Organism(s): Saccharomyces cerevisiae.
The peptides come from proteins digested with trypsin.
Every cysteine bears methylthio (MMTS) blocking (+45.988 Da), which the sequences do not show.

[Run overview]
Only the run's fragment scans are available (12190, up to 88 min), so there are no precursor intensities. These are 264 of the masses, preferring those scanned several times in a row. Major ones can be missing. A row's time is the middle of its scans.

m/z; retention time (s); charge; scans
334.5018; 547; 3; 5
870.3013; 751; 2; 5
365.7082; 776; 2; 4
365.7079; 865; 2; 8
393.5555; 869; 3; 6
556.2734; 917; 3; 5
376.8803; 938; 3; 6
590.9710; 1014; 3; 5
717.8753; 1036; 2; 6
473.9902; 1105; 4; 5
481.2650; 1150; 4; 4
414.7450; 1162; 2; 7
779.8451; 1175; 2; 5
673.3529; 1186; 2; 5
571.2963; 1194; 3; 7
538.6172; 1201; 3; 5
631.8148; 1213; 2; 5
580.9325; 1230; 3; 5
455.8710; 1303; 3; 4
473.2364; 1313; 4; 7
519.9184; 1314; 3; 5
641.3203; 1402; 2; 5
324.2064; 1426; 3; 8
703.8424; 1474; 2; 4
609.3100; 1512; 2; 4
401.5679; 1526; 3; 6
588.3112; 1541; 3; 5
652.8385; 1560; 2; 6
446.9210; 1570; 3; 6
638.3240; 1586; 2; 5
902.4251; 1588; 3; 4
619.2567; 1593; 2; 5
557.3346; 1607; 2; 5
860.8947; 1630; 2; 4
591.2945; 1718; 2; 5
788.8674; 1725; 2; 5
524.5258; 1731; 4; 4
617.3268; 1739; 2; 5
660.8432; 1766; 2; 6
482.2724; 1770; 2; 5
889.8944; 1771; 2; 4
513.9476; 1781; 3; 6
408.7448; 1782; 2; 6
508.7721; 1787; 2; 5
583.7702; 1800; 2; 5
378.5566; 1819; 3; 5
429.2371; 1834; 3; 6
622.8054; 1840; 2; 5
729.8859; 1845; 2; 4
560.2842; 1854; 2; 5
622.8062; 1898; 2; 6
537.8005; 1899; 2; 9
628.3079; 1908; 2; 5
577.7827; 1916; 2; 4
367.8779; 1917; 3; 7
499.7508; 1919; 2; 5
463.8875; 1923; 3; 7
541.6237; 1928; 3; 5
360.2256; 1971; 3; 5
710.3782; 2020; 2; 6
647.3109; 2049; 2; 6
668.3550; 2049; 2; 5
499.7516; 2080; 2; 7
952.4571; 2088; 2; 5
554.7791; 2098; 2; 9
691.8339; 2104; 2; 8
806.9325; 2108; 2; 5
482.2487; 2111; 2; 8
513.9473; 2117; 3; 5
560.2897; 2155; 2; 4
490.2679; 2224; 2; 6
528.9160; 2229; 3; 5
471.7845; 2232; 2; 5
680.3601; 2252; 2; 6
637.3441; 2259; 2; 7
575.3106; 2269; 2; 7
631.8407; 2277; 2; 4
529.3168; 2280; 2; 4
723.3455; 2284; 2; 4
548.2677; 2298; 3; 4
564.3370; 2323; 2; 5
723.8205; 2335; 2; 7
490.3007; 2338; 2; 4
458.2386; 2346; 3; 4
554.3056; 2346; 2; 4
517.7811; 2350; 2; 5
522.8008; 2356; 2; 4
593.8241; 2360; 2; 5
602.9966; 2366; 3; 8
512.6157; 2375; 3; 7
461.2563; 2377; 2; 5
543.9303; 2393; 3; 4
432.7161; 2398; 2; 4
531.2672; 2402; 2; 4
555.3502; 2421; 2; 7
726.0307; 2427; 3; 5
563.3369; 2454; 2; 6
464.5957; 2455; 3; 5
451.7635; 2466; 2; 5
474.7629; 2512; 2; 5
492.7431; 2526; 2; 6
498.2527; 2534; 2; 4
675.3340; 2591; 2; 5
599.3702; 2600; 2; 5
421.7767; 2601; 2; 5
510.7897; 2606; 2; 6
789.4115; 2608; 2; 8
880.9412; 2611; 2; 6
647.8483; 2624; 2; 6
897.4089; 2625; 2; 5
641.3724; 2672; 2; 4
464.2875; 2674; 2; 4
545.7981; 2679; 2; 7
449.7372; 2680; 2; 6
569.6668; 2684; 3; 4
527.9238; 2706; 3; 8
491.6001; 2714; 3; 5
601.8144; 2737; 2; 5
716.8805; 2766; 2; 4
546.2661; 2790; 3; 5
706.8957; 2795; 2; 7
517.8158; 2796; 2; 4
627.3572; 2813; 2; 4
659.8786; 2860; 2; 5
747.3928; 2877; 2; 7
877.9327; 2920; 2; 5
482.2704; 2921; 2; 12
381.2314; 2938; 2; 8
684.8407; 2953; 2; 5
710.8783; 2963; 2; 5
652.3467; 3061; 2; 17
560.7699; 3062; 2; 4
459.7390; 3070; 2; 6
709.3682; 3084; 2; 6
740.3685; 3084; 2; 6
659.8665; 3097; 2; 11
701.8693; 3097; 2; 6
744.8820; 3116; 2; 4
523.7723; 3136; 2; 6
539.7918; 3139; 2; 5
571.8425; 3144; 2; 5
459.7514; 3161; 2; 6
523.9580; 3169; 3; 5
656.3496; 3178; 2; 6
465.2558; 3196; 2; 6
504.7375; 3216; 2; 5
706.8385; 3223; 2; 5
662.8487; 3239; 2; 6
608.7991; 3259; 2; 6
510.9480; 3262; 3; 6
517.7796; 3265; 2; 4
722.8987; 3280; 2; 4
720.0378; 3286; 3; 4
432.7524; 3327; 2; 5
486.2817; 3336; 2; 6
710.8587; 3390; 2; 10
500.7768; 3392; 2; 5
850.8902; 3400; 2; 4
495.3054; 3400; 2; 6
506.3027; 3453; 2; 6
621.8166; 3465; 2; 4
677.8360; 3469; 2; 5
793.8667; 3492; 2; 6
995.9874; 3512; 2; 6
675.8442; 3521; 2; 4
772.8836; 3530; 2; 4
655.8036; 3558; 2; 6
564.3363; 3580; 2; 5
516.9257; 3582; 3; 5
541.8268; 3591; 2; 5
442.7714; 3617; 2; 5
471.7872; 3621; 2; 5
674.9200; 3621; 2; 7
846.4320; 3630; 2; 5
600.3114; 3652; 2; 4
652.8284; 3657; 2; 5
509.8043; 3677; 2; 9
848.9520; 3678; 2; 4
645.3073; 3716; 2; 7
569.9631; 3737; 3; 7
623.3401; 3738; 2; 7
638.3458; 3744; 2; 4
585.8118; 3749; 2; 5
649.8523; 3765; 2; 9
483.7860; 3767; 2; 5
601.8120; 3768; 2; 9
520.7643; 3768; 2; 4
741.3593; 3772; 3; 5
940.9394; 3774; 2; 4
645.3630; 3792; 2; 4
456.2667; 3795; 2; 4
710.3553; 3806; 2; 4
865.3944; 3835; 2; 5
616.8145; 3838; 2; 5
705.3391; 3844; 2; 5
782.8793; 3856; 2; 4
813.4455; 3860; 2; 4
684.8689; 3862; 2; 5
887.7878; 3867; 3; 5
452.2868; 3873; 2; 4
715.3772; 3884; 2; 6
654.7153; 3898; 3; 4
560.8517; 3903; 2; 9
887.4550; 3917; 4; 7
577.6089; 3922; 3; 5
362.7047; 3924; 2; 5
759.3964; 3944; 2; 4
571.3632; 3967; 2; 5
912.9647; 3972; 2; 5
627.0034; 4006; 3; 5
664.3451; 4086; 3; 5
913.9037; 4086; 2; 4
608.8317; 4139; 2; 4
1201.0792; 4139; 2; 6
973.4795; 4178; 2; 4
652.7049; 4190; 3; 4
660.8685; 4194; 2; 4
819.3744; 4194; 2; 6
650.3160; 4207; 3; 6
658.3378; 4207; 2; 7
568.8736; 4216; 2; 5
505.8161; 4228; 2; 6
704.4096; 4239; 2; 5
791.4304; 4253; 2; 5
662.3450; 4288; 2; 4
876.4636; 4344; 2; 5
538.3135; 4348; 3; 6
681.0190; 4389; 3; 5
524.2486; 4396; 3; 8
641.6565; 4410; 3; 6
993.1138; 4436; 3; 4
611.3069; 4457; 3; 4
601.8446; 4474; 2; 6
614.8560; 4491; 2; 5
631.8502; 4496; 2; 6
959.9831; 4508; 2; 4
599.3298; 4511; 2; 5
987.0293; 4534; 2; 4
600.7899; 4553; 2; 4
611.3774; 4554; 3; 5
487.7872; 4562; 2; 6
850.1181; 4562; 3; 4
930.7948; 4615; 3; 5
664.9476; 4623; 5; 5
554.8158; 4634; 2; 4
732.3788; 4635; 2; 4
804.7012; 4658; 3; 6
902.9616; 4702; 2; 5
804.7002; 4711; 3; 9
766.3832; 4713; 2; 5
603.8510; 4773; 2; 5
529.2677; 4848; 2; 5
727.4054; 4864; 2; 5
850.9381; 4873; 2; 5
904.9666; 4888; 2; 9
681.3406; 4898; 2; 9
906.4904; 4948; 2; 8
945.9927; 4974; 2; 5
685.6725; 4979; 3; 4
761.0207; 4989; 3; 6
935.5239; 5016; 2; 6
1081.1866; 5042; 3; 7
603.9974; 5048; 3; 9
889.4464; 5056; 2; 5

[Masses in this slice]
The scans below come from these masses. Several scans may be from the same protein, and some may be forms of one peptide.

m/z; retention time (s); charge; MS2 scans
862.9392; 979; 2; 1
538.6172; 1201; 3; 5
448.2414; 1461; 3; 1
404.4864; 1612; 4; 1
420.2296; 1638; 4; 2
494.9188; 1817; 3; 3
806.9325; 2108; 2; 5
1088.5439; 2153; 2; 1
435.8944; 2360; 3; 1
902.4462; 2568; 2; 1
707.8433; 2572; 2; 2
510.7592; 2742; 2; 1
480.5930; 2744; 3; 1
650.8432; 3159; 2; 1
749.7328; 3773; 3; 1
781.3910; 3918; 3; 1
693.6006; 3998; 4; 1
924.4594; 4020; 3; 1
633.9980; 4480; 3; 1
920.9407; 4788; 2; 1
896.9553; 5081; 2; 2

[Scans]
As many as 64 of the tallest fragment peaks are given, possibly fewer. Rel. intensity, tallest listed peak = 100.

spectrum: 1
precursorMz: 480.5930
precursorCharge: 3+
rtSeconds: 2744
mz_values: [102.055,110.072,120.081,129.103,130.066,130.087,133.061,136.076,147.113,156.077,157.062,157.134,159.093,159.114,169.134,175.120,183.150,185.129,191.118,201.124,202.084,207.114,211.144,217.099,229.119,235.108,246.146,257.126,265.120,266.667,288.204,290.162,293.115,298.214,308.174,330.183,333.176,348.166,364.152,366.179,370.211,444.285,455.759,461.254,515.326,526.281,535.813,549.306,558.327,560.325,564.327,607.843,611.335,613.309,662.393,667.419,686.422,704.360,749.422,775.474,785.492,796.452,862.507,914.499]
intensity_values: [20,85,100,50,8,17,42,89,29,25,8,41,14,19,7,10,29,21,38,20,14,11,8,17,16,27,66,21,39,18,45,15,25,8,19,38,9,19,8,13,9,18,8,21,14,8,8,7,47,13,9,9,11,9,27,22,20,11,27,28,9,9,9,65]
Proposed peptides:
  AFGIHPLTAEDIR (90%)
From: Magnesium transporter ALR1 (ALR1, Q08269)
Peak annotations: 120.081: Imm-F, 110.072: Imm-H, 914.499: y8, 288.204: y2, 191.118: a2, 102.055: Imm-E, 308.174: internal-GIH, 704.360: y6, 611.335: y11++, 175.120: y1, 526.281: b5

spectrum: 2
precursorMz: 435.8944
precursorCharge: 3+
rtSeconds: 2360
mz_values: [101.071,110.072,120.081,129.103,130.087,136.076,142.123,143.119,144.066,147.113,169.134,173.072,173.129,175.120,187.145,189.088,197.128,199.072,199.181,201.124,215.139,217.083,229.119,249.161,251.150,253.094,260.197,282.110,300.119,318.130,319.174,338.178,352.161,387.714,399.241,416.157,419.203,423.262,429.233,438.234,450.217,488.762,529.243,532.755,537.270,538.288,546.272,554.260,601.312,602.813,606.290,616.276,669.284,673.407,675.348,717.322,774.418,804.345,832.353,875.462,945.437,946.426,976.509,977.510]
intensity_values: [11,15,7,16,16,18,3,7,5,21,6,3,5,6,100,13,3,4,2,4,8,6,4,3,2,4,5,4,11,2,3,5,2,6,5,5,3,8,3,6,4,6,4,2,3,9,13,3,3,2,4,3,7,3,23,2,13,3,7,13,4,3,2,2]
Proposed peptides:
  TLDTTVHDYLK (99%)
From: Protein SEY1 (SEY1, Q99287)
Peak annotations: 187.145: a2, 675.348: y5, 147.113: y1, 136.076: Imm-Y, 130.087: y1-NH3, 129.103: y1-H2O, 110.072: Imm-H, 875.462: y7, 774.418: y6, 546.272: y9++, 189.088: internal-DT-CO, 300.119: internal-DTT-H2O, 538.288: y4, 215.139: b2, 423.262: y3, 217.083: internal-DT, 438.234: y7++, 488.762: y8++, 387.714: y6++, 173.129: internal-TV-CO, 260.197: y2, 338.178: y5++, 416.157: internal-HDY, 253.094: internal-HD, 199.072: internal-DT-H2O, 529.243: internal-HDYL, 201.124: internal-TV, 229.119: internal-LD, 537.270: y9-H2O++, 197.128: b2-H2O, 429.233: y7-H2O++, 602.813: y10++, 977.510: y8 isotope, 318.130: internal-DTT, 976.509: y8, 352.161: internal-VHD

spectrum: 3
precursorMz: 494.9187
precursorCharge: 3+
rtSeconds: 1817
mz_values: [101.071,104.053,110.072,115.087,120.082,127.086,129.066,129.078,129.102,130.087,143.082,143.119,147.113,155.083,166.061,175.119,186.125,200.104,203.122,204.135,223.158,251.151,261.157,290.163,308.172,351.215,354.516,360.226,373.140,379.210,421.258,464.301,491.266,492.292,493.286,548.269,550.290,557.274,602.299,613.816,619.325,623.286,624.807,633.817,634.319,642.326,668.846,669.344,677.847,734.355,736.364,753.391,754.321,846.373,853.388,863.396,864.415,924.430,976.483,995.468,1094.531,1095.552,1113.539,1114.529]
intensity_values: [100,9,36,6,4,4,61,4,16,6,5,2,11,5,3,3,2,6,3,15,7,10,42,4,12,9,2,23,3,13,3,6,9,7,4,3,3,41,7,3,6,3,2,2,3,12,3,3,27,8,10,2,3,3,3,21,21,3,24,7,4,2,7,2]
Proposed peptides:
  GAAGIHLEDQMVGGK (99%)
From: Mitochondrial 2-methylisocitrate lyase ICL2 (ICL2, Q12031)
Peak annotations: 101.071: a2, 129.066: b2, 261.157: y3, 557.274: y10++, 110.072: Imm-H, 677.847: y13++, 976.483: y9, 360.226: y4, 863.396: y8, 129.102: y1-H2O, 204.135: y2, 379.210: internal-AGIH, 642.326: y12++, 308.172: internal-GIH, 147.113: y1, 251.151: internal-IH, 491.266: y5, 104.053: Imm-M, 734.355: y7, 223.158: internal-IH-CO, 602.299: y6-NH3, 1113.539: y10, 200.104: b3, 115.087: internal-AA-CO, 130.087: y1-NH3, 619.325: y6, 143.082: internal-AA, 421.258: internal-GIHL, 548.269: y10-H2O++, 669.344: y13-H2O++ isotope, 846.373: y8-NH3, 373.140: internal-EDQ, 613.816: y11++, 634.319: y12-NH3++ isotope, 668.846: y13-H2O++, 186.125: y2-H2O, 633.817: y12-NH3++

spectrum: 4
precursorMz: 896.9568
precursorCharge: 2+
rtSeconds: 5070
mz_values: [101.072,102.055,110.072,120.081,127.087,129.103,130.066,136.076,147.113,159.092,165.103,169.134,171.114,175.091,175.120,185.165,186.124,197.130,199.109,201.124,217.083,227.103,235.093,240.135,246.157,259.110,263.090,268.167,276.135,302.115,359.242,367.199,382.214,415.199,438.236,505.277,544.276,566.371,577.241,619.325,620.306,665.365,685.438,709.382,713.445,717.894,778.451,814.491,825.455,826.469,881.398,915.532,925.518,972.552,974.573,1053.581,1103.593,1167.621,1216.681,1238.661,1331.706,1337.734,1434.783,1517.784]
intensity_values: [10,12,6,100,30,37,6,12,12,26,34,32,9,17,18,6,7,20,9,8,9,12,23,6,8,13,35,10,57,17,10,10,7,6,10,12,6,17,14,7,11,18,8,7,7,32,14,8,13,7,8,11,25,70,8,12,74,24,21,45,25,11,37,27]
Proposed peptides:
  FQWDIMGTENLVIAR (99%)
From: Mitochondrial 2-methylisocitrate lyase ICL2 (ICL2, Q12031)
Peak annotations: 120.081: Imm-F, 1103.593: y10, 972.552: y9, 276.135: b2, 1517.784: y13, 159.092: Imm-W, 1331.706: y12, 1216.681: y11, 175.120: y1, 577.241: b4, 259.110: b2-NH3, 102.055: Imm-E, 915.532: y8, 359.242: y3, 101.072: Imm-Q, 685.438: y6, 246.157: y2, 415.199: internal-WDI

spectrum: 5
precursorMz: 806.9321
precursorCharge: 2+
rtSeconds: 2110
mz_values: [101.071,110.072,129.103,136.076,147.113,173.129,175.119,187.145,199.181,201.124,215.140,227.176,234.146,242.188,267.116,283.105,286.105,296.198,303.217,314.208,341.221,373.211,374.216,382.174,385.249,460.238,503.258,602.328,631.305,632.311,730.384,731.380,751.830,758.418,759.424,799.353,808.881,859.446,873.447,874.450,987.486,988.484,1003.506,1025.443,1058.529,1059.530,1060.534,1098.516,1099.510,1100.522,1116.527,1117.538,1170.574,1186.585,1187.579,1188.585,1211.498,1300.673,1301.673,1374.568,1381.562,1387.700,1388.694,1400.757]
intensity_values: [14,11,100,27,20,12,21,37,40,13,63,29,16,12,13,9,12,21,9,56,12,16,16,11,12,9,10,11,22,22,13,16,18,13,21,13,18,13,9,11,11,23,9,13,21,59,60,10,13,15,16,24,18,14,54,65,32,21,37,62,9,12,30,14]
Proposed peptides: no reliable match

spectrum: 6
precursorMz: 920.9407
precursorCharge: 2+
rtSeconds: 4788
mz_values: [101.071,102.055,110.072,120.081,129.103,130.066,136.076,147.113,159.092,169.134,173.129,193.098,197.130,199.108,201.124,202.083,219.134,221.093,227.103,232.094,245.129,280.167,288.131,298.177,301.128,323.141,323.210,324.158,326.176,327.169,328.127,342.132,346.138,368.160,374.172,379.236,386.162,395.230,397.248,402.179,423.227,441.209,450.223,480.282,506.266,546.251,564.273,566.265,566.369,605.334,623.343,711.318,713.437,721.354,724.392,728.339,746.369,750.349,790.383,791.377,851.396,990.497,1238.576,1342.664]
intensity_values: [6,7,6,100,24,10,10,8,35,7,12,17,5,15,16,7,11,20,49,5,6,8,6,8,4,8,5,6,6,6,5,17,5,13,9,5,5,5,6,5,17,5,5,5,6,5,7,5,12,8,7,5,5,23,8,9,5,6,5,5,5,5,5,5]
Proposed peptides:
  KVWDDIMNDFESTIK (60%)
  other (40%)
From: Protein SEY1 (SEY1, Q99287), if the peptide is right
Peak annotations: 120.081: Imm-F, 159.092: Imm-W, 129.103: y1-H2O, 147.113: y1, 724.392: y6, 102.055: Imm-E

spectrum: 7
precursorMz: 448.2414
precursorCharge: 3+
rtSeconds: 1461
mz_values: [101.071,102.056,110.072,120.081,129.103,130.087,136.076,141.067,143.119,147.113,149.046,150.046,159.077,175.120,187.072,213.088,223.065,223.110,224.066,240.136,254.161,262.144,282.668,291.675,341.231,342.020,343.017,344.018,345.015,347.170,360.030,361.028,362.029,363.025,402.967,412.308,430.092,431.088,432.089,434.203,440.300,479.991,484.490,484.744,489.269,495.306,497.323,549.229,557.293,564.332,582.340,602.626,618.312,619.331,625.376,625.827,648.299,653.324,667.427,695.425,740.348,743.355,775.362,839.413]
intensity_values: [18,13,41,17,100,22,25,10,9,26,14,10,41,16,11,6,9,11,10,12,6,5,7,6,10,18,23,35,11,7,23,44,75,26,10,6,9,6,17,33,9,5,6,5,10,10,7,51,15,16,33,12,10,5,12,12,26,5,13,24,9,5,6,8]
Proposed peptides:
  RPLQSLVDSGDR (99%)
From: t-SNARE VTI1 (VTI1, Q04338)
Peak annotations: 549.229: y5, 434.203: y4, 582.340: b5, 648.299: y6, 695.425: b6, 101.071: Imm-Q, 564.332: b5-H2O, 175.120: y1, 667.427: a6, 495.306: b4, 282.668: b5-H2O++, 347.170: y3, 254.161: b2, 291.675: b5++
Likely interfering peptide: RALVGQVEINDK (3+), giving 147.113: y1, 262.144: y2, 341.231: b3, 440.300: b4, 489.269: y4, 497.323: b5, 618.312: y5

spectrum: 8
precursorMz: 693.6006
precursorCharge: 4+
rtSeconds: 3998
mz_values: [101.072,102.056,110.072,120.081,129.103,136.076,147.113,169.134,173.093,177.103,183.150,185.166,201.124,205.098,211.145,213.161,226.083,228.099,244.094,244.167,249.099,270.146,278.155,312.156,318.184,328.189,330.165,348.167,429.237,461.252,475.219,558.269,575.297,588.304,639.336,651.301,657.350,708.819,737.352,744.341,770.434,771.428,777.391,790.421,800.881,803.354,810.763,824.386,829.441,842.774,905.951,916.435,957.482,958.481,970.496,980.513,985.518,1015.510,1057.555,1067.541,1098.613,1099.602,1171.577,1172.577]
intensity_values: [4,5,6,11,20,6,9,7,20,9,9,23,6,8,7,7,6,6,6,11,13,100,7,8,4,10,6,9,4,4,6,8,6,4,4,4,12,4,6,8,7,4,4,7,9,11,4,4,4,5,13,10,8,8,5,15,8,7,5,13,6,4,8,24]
Proposed peptides:
  GSTPVDYLKPIIADADMGHGGPTTVMK (90%)
From: Mitochondrial 2-methylisocitrate lyase ICL2 (ICL2, Q12031)
Peak annotations: 129.103: y1-H2O, 905.951: y18++, 147.113: y1, 800.881: y16++, 744.341: y15++, 558.269: y11++, 278.155: y2, 790.421: y8, 228.099: b3-H2O, 110.072: Imm-H, 136.076: Imm-Y, 842.774: y24+++, 651.301: y13++, 771.428: b15++, 777.391: y22+++, 461.252: y4-NH3, 708.819: y14++

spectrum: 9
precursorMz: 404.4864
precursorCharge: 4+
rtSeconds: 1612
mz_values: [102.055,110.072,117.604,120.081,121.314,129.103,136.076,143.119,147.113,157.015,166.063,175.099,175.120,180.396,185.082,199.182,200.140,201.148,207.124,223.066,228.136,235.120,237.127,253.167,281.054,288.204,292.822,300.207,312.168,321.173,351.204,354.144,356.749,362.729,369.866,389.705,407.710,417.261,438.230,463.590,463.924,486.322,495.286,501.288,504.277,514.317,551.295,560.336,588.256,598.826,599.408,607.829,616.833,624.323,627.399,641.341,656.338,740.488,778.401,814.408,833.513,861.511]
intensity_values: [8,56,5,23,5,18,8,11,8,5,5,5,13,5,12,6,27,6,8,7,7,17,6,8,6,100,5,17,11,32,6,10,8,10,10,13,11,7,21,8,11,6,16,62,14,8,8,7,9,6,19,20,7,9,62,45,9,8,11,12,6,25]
Proposed peptides:
  ILRPFLPHHTDIR (99%)
From: tRNA-dihydrouridine(16/17) synthase [NAD(P)(+)] (DUS1, P53759)
Peak annotations: 288.204: y2, 501.288: y12+++, 627.399: b5, 110.072: Imm-H, 641.341: y5, 321.173: y5++, 120.081: Imm-F, 438.230: y7++, 607.829: y10-H2O++, 599.408: a5, 235.120: internal-PH, 504.277: y4, 389.705: y6++, 175.120: y1, 778.401: y6, 463.924: y11+++ isotope, 312.168: y5-H2O++, 354.144: internal-HTD, 588.256: internal-PHHTD, 514.317: internal-LRPF, 207.124: internal-PH-CO, 740.488: b6, 463.590: y11+++, 616.833: y10++, 199.182: a2

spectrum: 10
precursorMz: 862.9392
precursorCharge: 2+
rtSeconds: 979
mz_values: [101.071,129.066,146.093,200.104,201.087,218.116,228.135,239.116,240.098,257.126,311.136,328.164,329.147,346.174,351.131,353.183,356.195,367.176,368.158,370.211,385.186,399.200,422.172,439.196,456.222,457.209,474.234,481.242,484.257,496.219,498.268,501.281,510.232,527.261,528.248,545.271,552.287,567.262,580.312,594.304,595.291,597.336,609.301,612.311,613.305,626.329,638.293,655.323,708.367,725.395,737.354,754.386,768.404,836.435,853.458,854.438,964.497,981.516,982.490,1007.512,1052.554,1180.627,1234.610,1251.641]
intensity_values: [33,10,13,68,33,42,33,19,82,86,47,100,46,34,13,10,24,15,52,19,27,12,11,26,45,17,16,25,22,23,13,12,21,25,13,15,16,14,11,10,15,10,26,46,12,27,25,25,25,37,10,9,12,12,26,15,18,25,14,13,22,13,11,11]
Proposed peptides:
  VQQQQLQQAQAQQQA (99%)
From: Casein kinase I homolog 2 (YCK2, P23292)
Peak annotations: 328.164: y3-H2O, 200.104: y2-H2O, 329.147: y3-NH3, 612.311: b5, 456.222: y4-H2O, 218.116: y2, 725.395: b6, 346.174: y3, 201.087: y2-NH3, 228.135: b2, 101.071: Imm-Q, 385.186: internal-QQQ, 853.458: b7, 708.367: b6-NH3, 981.516: b8, 356.195: b3, 484.257: b4, 1052.554: b9, 370.211: internal-QQL, 964.497: b8-NH3, 457.209: y4-NH3, 474.234: y4, 545.271: y5, 595.291: b5-NH3, 498.268: internal-QQQL, 528.248: y5-NH3, 836.435: b7-NH3, 399.200: internal-QAQA, 1251.641: b11, 594.304: b5-H2O

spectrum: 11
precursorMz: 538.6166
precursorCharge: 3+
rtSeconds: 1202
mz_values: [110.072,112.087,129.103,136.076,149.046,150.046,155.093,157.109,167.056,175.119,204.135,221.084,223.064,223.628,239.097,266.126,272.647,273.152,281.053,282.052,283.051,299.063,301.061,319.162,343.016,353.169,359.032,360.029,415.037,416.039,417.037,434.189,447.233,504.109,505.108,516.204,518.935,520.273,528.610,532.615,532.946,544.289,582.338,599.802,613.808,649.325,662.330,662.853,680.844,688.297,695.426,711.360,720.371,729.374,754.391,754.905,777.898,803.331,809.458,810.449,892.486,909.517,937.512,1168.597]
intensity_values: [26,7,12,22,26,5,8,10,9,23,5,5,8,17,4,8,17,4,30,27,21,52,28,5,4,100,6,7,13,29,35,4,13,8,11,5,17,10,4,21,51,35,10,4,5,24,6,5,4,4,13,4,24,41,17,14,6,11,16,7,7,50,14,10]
Relative to scan 7, this peptide measures about 271.13 Da heavier. Recurring here: that scan's b5, b6 and y1.
Proposed peptides:
  RPLQSLVDSGDRDR (99%)
From: t-SNARE VTI1 (VTI1, Q04338)
Peak annotations: 353.169: y6++, 532.946: p-NH3+++, 909.517: b8, 729.374: y13++, 720.371: b13++, 175.119: y1, 532.615: p-H2O+++, 223.628: y3++, 695.426: b6, 803.331: y7-NH3, 157.109: y1-H2O, 582.338: b5, 1168.597: b11, 892.486: b8-NH3, 112.087: Imm-R-NH3, 662.853: b12++, 688.297: y6-NH3, 680.844: y12++, 711.360: b13-H2O++

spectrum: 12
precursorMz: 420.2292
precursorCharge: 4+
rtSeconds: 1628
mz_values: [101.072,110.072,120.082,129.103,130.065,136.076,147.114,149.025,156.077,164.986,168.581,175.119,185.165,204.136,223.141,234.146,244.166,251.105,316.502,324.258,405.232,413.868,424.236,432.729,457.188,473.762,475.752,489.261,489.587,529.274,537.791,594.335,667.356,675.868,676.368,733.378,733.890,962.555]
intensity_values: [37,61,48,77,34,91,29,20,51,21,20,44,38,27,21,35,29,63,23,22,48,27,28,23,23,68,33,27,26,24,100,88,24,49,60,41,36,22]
Proposed peptides:
  IVDYIQHHFRPPR (99%)
From: Uncharacterized protein YHR033W (YHR033W, P38690)
Peak annotations: 537.791: y8++, 136.076: Imm-Y, 594.335: y9++, 473.762: y7++, 110.072: Imm-H, 676.368: y10++ isotope, 675.868: y10++, 405.232: y6++, 120.082: Imm-F, 175.119: y1, 733.378: y11++, 185.165: a2, 101.072: Imm-Q, 489.261: y11+++, 667.356: y10-NH3++, 529.274: y8-NH3++

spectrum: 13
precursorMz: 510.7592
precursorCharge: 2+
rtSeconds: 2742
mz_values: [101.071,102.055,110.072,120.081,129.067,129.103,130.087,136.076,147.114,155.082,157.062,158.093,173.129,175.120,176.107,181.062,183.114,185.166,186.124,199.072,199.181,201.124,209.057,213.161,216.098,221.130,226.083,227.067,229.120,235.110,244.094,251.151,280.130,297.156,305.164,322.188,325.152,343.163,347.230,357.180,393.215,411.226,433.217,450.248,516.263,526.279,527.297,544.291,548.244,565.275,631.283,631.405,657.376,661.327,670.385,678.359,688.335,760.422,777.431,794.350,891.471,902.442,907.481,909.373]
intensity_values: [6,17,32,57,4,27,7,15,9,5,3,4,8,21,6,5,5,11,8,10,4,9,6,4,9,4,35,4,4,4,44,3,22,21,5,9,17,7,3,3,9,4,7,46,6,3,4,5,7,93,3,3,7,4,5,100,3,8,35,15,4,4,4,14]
Proposed peptides:
  ENVLDQFR (99%)
From: Protein SEY1 (SEY1, Q99287)
Peak annotations: 678.359: y5, 565.275: y4, 120.081: Imm-F, 450.248: y3, 244.094: b2, 777.431: y6, 226.083: b2-H2O, 175.120: y1, 102.055: a1, 325.152: b3-H2O, 185.166: internal-VL-CO, 322.188: y2, 216.098: a2, 201.124: internal-LD-CO, 343.163: b3, 433.217: y3-NH3, 548.244: y4-NH3, 101.071: Imm-Q, 305.164: y2-NH3, 229.120: internal-LD, 158.093: y1-NH3, 213.161: internal-VL, 891.471: y7, 227.067: b2-NH3, 661.327: y5-NH3, 357.180: internal-LDQ

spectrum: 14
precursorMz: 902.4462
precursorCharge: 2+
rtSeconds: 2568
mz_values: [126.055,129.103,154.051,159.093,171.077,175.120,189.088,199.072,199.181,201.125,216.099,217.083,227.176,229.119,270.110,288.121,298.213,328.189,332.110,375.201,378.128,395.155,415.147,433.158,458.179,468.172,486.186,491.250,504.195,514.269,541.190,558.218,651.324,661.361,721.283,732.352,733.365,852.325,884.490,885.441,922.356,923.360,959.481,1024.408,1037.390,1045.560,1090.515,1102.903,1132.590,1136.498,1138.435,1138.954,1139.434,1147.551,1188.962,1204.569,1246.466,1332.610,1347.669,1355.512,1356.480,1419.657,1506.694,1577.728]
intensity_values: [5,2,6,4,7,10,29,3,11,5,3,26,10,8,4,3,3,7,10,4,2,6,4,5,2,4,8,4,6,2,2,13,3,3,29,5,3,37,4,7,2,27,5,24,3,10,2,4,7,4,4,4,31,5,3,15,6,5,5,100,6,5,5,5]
Proposed peptides:
  IIASSQGGMNIEEVAER (99%)
From: Succinate--CoA ligase [ADP-forming] subunit beta, mitochondrial (LSC2, P53312)
Peak annotations: 1204.569: y11, 199.181: a2, 227.176: b2, 175.120: y1, 1147.551: y10, 1506.694: y14, 959.481: y8, 732.352: y6, 1419.657: y13, 1577.728: y15, 1332.610: y12, 375.201: y3, 298.213: b3, 1090.515: y9

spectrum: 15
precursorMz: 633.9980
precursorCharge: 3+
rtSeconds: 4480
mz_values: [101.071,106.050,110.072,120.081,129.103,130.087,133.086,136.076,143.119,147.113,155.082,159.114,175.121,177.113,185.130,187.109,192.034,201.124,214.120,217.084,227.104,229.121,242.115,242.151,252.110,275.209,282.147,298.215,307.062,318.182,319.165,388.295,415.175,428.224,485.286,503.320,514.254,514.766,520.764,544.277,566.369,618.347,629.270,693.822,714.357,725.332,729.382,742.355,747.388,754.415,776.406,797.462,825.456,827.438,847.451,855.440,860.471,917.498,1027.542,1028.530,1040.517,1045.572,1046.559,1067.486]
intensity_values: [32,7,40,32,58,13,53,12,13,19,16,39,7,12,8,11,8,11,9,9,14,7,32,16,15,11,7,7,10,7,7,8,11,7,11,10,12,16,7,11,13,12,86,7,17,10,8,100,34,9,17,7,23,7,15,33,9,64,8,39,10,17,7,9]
Proposed peptides:
  HNYVDILQGIEDDLKK (99%)
From: Signal recognition particle receptor subunit alpha homolog (SRP101, P32916)
Peak annotations: 742.355: b6, 629.270: b5, 917.498: y8, 129.103: y1-H2O, 110.072: Imm-H, 1028.530: y9-NH3, 747.388: y6, 855.440: b7, 101.071: Imm-Q, 147.113: y1, 714.357: a6, 514.766: y9-NH3++, 242.151: internal-LQ, 252.110: b2, 130.087: y1-NH3, 136.076: Imm-Y, 618.347: y5, 415.175: b3, 201.124: internal-DI-CO, 275.209: y2, 503.320: y4, 1040.517: b9, 725.332: b6-NH3, 860.471: y7, 388.295: y3, 1027.542: y9-H2O, 729.382: y6-H2O, 428.224: b7++, 520.764: b9++, 229.121: internal-DI

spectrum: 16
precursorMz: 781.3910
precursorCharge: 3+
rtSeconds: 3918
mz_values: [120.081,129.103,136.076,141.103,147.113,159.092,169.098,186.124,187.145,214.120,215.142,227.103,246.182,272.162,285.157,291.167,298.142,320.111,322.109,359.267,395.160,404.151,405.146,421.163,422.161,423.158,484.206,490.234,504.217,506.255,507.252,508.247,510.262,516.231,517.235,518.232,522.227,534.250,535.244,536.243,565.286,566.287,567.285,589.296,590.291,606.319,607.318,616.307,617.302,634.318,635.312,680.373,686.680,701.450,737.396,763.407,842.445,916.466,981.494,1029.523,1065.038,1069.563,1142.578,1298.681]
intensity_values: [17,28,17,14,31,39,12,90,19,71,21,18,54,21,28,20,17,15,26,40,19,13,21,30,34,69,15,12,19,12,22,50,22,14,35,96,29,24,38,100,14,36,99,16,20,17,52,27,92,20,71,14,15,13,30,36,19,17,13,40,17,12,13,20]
Proposed peptides:
  NVAPEAADYLTQQVSHDLVGSK (90%)
From: Signal recognition particle receptor subunit alpha homolog (SRP101, P32916)
Peak annotations: 186.124: a2, 635.312: b7-H2O, 214.120: b2, 1029.523: y19++, 147.113: y1, 737.396: y7-H2O, 285.157: b3, 129.103: y1-H2O, 291.167: y3, 1298.681: y12, 842.445: y8, 136.076: Imm-Y, 298.142: internal-APE, 916.466: y17++, 1065.038: y20++, 484.206: internal-PEAAD, 686.680: y19+++, 1069.563: y10

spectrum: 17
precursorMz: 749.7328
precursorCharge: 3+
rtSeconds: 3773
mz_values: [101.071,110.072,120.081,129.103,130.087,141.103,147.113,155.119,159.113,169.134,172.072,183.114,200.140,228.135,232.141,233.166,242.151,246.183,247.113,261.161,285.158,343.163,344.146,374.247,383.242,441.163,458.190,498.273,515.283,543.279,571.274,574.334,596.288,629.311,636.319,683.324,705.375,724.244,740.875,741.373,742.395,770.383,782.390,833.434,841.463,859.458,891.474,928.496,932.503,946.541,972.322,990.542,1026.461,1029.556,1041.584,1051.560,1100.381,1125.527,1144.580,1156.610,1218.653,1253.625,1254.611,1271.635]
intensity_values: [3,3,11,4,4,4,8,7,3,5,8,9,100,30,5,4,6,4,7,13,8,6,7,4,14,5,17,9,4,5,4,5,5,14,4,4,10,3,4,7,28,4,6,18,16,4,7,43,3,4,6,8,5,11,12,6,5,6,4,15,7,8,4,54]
Proposed peptides:
  NGTPLHTLGVIDPVQMSQLAR (90%)
From: Mitochondrial 2-methylisocitrate lyase ICL2 (ICL2, Q12031)
Peak annotations: 833.434: y7, 1029.556: y9, 705.375: y6, 990.542: b10, 172.072: b2, 1218.653: b12, 891.474: b9, 574.334: y5, 1144.580: y10, 515.283: y9++, 932.503: y8, 101.071: Imm-Q, 110.072: Imm-H

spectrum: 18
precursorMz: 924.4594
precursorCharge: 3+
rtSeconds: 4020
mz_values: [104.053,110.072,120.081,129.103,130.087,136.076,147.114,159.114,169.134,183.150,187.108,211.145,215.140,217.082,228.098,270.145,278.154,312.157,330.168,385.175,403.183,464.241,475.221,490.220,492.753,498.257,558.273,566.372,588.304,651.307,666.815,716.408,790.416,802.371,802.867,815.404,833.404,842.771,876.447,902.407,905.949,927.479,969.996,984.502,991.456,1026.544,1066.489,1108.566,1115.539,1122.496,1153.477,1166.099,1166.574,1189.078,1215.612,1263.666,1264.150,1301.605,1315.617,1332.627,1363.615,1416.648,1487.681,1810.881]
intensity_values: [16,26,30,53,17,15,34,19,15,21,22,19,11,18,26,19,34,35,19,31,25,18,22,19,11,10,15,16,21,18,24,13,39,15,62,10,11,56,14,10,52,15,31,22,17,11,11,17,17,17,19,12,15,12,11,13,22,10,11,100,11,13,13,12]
Same neutral mass as scan 8, at another charge and at about the same time. Shared peaks include that scan's y1, y2, y8, y11++, y13++, y18++ and y24+++.
Proposed peptides:
  GSTPVDYLKPIIADADMGHGGPTTVMK (90%)
From: Mitochondrial 2-methylisocitrate lyase ICL2 (ICL2, Q12031)
Peak annotations: 842.771: y24+++, 129.103: y1-H2O, 905.949: y18++, 790.416: y8, 312.157: internal-PVD, 147.114: y1, 278.154: y2, 969.996: y19++, 110.072: Imm-H, 228.098: b3-H2O, 984.502: y10, 475.221: internal-PVDY, 588.304: internal-PVDYL, 464.241: y9++, 651.307: y13++, 130.087: y1-NH3, 1115.539: y11, 104.053: Imm-M, 927.479: y9, 136.076: Imm-Y, 558.273: y11++, 876.447: y25+++, 1487.681: y15, 1189.078: b24-H2O++, 1810.881: y18, 1026.544: y20++, 492.753: y10++, 833.404: b8, 1301.605: y13, 815.404: b8-H2O

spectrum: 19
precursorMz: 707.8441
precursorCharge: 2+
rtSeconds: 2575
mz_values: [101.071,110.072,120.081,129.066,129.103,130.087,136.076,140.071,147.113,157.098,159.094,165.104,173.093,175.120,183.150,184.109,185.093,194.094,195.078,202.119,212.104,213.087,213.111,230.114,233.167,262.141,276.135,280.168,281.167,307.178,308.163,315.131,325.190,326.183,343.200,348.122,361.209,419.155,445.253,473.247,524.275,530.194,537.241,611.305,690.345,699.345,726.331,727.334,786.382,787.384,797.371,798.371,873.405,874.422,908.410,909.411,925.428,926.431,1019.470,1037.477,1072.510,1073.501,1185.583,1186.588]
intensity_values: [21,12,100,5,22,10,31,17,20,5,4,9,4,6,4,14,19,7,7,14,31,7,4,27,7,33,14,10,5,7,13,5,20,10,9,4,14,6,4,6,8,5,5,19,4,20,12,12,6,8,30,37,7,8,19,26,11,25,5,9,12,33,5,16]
Proposed peptides:
  QTLFQADSYVDK (99%)
From: t-SNARE VTI1 (VTI1, Q04338)
Peak annotations: 120.081: Imm-F, 262.141: y2, 212.104: b2-H2O, 136.076: Imm-Y, 797.371: y7, 230.114: b2, 129.103: y1-H2O, 101.071: a1, 325.190: b3-H2O, 147.113: y1, 611.305: y5, 908.410: y8-NH3, 276.135: internal-FQ, 202.119: a2, 361.209: y3, 726.331: y6, 925.428: y8, 130.087: y1-NH3, 343.200: b3, 524.275: y4, 873.405: b8-H2O, 213.087: b2-NH3, 786.382: b7-H2O, 1185.583: y10, 315.131: internal-QAD

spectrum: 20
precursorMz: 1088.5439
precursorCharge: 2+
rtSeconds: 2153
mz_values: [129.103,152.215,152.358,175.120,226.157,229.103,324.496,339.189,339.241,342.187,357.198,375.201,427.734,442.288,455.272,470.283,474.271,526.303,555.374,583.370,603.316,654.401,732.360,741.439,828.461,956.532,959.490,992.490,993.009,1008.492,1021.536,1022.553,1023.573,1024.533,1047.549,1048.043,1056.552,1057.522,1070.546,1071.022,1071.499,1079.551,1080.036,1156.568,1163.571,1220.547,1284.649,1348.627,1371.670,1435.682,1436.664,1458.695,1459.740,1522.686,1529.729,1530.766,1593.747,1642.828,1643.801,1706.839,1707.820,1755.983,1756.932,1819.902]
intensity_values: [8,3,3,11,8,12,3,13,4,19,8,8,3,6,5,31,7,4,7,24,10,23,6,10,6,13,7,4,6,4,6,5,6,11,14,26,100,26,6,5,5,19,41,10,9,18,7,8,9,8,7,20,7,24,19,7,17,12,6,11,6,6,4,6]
Against scan 14, this peptide measures about 372.20 Da heavier. The peaks in common include that scan's y1, y3, y6 and y8.
Proposed peptides:
  KPMIIASSQGGM[Oxidation]NIEEVAER (99%)
From: Succinate--CoA ligase [ADP-forming] subunit beta, mitochondrial (LSC2, P53312)
Peak annotations: 1056.552: p-CH4SO++, 1080.036: p-NH3++, 470.283: b4, 1522.686: y14, 583.370: b5, 654.401: b6, 1458.695: y14-CH4SO, 342.187: internal-PMI, 1529.729: y15-CH4SO, 1079.551: p-H2O++, 1593.747: y15, 339.189: b3-H2O, 956.532: b9, 229.103: internal-PM, 175.120: y1, 1156.568: y11-CH4SO, 741.439: b7, 603.316: y5, 1371.670: y13-CH4SO, 357.198: b3, 375.201: y3, 1348.627: y12, 226.157: b2, 555.374: a5, 474.271: y4, 959.490: y8, 442.288: a4, 828.461: b8, 1819.902: y17, 732.360: y6, 455.272: internal-PMII, 992.490: b19-H2O++

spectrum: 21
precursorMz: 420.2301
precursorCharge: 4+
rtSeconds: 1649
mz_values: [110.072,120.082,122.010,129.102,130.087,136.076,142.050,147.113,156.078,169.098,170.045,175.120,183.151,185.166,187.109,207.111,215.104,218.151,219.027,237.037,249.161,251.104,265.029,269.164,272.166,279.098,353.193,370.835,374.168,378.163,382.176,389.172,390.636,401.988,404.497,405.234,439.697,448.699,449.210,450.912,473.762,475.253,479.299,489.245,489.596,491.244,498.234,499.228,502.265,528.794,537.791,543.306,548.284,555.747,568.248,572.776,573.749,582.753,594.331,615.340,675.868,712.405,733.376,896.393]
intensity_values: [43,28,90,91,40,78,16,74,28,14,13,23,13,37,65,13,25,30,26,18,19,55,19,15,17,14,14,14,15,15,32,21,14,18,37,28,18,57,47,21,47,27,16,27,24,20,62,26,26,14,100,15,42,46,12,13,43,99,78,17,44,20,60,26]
Same precursor as scan 12 and at about the same time. Recurring here: that scan's y1, y6++, y7++, y8++, y9++, y10++ and y11++.
Proposed peptides:
  IVDYIQHHFRPPR (99%)
From: Uncharacterized protein YHR033W (YHR033W, P38690)
Peak annotations: 537.791: y8++, 594.331: y9++, 136.076: Imm-Y, 733.376: y11++, 473.762: y7++, 675.868: y10++, 110.072: Imm-H, 185.166: a2, 120.082: Imm-F, 405.234: y6++, 489.245: y11+++, 175.120: y1, 450.912: y10+++, 491.244: b4

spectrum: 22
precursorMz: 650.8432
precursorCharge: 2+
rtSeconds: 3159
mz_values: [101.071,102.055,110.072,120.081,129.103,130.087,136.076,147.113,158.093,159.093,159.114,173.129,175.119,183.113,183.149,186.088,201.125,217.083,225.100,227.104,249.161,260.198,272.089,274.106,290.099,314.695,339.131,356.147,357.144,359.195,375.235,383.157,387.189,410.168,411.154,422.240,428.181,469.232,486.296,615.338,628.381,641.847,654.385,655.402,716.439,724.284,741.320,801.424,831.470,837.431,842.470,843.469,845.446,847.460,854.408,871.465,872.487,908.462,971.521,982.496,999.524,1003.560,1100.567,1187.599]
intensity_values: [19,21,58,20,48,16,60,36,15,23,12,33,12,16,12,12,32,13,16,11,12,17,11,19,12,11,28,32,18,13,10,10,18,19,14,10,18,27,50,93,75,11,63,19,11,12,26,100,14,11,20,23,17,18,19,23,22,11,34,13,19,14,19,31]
Proposed peptides:
  ISEGIWPEEIK (98%)
From: Dolichyl-diphosphooligosaccharide--protein glycosyltransferase subunit STT3 (STT3, P39007)
Peak annotations: 801.424: y6, 615.338: y5, 129.103: y1-H2O, 147.113: y1, 971.521: y8, 173.129: a2, 356.147: internal-PEE, 201.125: b2, 1187.599: y10, 469.232: internal-PEEI, 159.093: Imm-W, 102.055: Imm-E, 274.106: internal-SEG, 1100.567: y9, 387.189: b4, 260.198: y2, 183.113: b2-H2O, 130.087: y1-NH3, 359.195: a4

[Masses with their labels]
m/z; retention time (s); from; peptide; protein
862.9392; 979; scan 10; VQQQQLQQAQAQQQA; YCK2
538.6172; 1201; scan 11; RPLQSLVDSGDRDR; VTI1
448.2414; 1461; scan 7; RPLQSLVDSGDR; VTI1
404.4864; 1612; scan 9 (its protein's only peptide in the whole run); ILRPFLPHHTDIR; DUS1 (rests on one peptide)
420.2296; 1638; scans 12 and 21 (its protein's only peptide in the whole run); IVDYIQHHFRPPR; YHR033W (rests on one peptide)
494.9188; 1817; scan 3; GAAGIHLEDQMVGGK; ICL2
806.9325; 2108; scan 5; no label; -
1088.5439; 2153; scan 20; KPMIIASSQGGM[Oxidation]NIEEVAER; LSC2
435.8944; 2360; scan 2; TLDTTVHDYLK; SEY1
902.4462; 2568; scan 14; IIASSQGGMNIEEVAER; LSC2
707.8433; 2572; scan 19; QTLFQADSYVDK; VTI1
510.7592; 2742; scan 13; ENVLDQFR; SEY1
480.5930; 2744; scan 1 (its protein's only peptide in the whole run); AFGIHPLTAEDIR; ALR1 (rests on one peptide)
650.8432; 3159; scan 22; ISEGIWPEEIK; STT3
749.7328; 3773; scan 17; NGTPLHTLGVIDPVQMSQLAR; ICL2
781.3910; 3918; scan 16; NVAPEAADYLTQQVSHDLVGSK; SRP101
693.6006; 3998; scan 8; GSTPVDYLKPIIADADMGHGGPTTVMK; ICL2
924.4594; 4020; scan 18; GSTPVDYLKPIIADADMGHGGPTTVMK; ICL2
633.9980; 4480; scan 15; HNYVDILQGIEDDLKK; SRP101
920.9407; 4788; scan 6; KVWDDIMNDFESTIK (uncertain); SEY1, if the peptide is right
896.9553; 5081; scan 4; FQWDIMGTENLVIAR; ICL2

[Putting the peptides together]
- Scans 2 and 13: 2 peptides of Protein SEY1 (SEY1, Q99287). These scans cover residues 542-552 and 654-661 of its 776 residues. Scan 6 may belong here too.
- Scans 3, 4, 8, 17 and 18: 4 peptides of Mitochondrial 2-methylisocitrate lyase ICL2 (ICL2, Q12031). These scans cover residues 104-124, 187-213, 222-236 and 261-275 of its 575 residues.
- Scans 7, 11 and 19: 3 peptides of t-SNARE VTI1 (VTI1, Q04338). These scans cover residues 89-102 and 167-178 of its 217 residues.
- Scans 14 and 20: 2 peptides of Succinate--CoA ligase [ADP-forming] subunit beta, mitochondrial (LSC2, P53312). These scans cover residues 157-176 of its 427 residues.
- Scans 15 and 16: 2 peptides of Signal recognition particle receptor subunit alpha homolog (SRP101, P32916). These scans cover residues 135-150 and 326-347 of its 621 residues.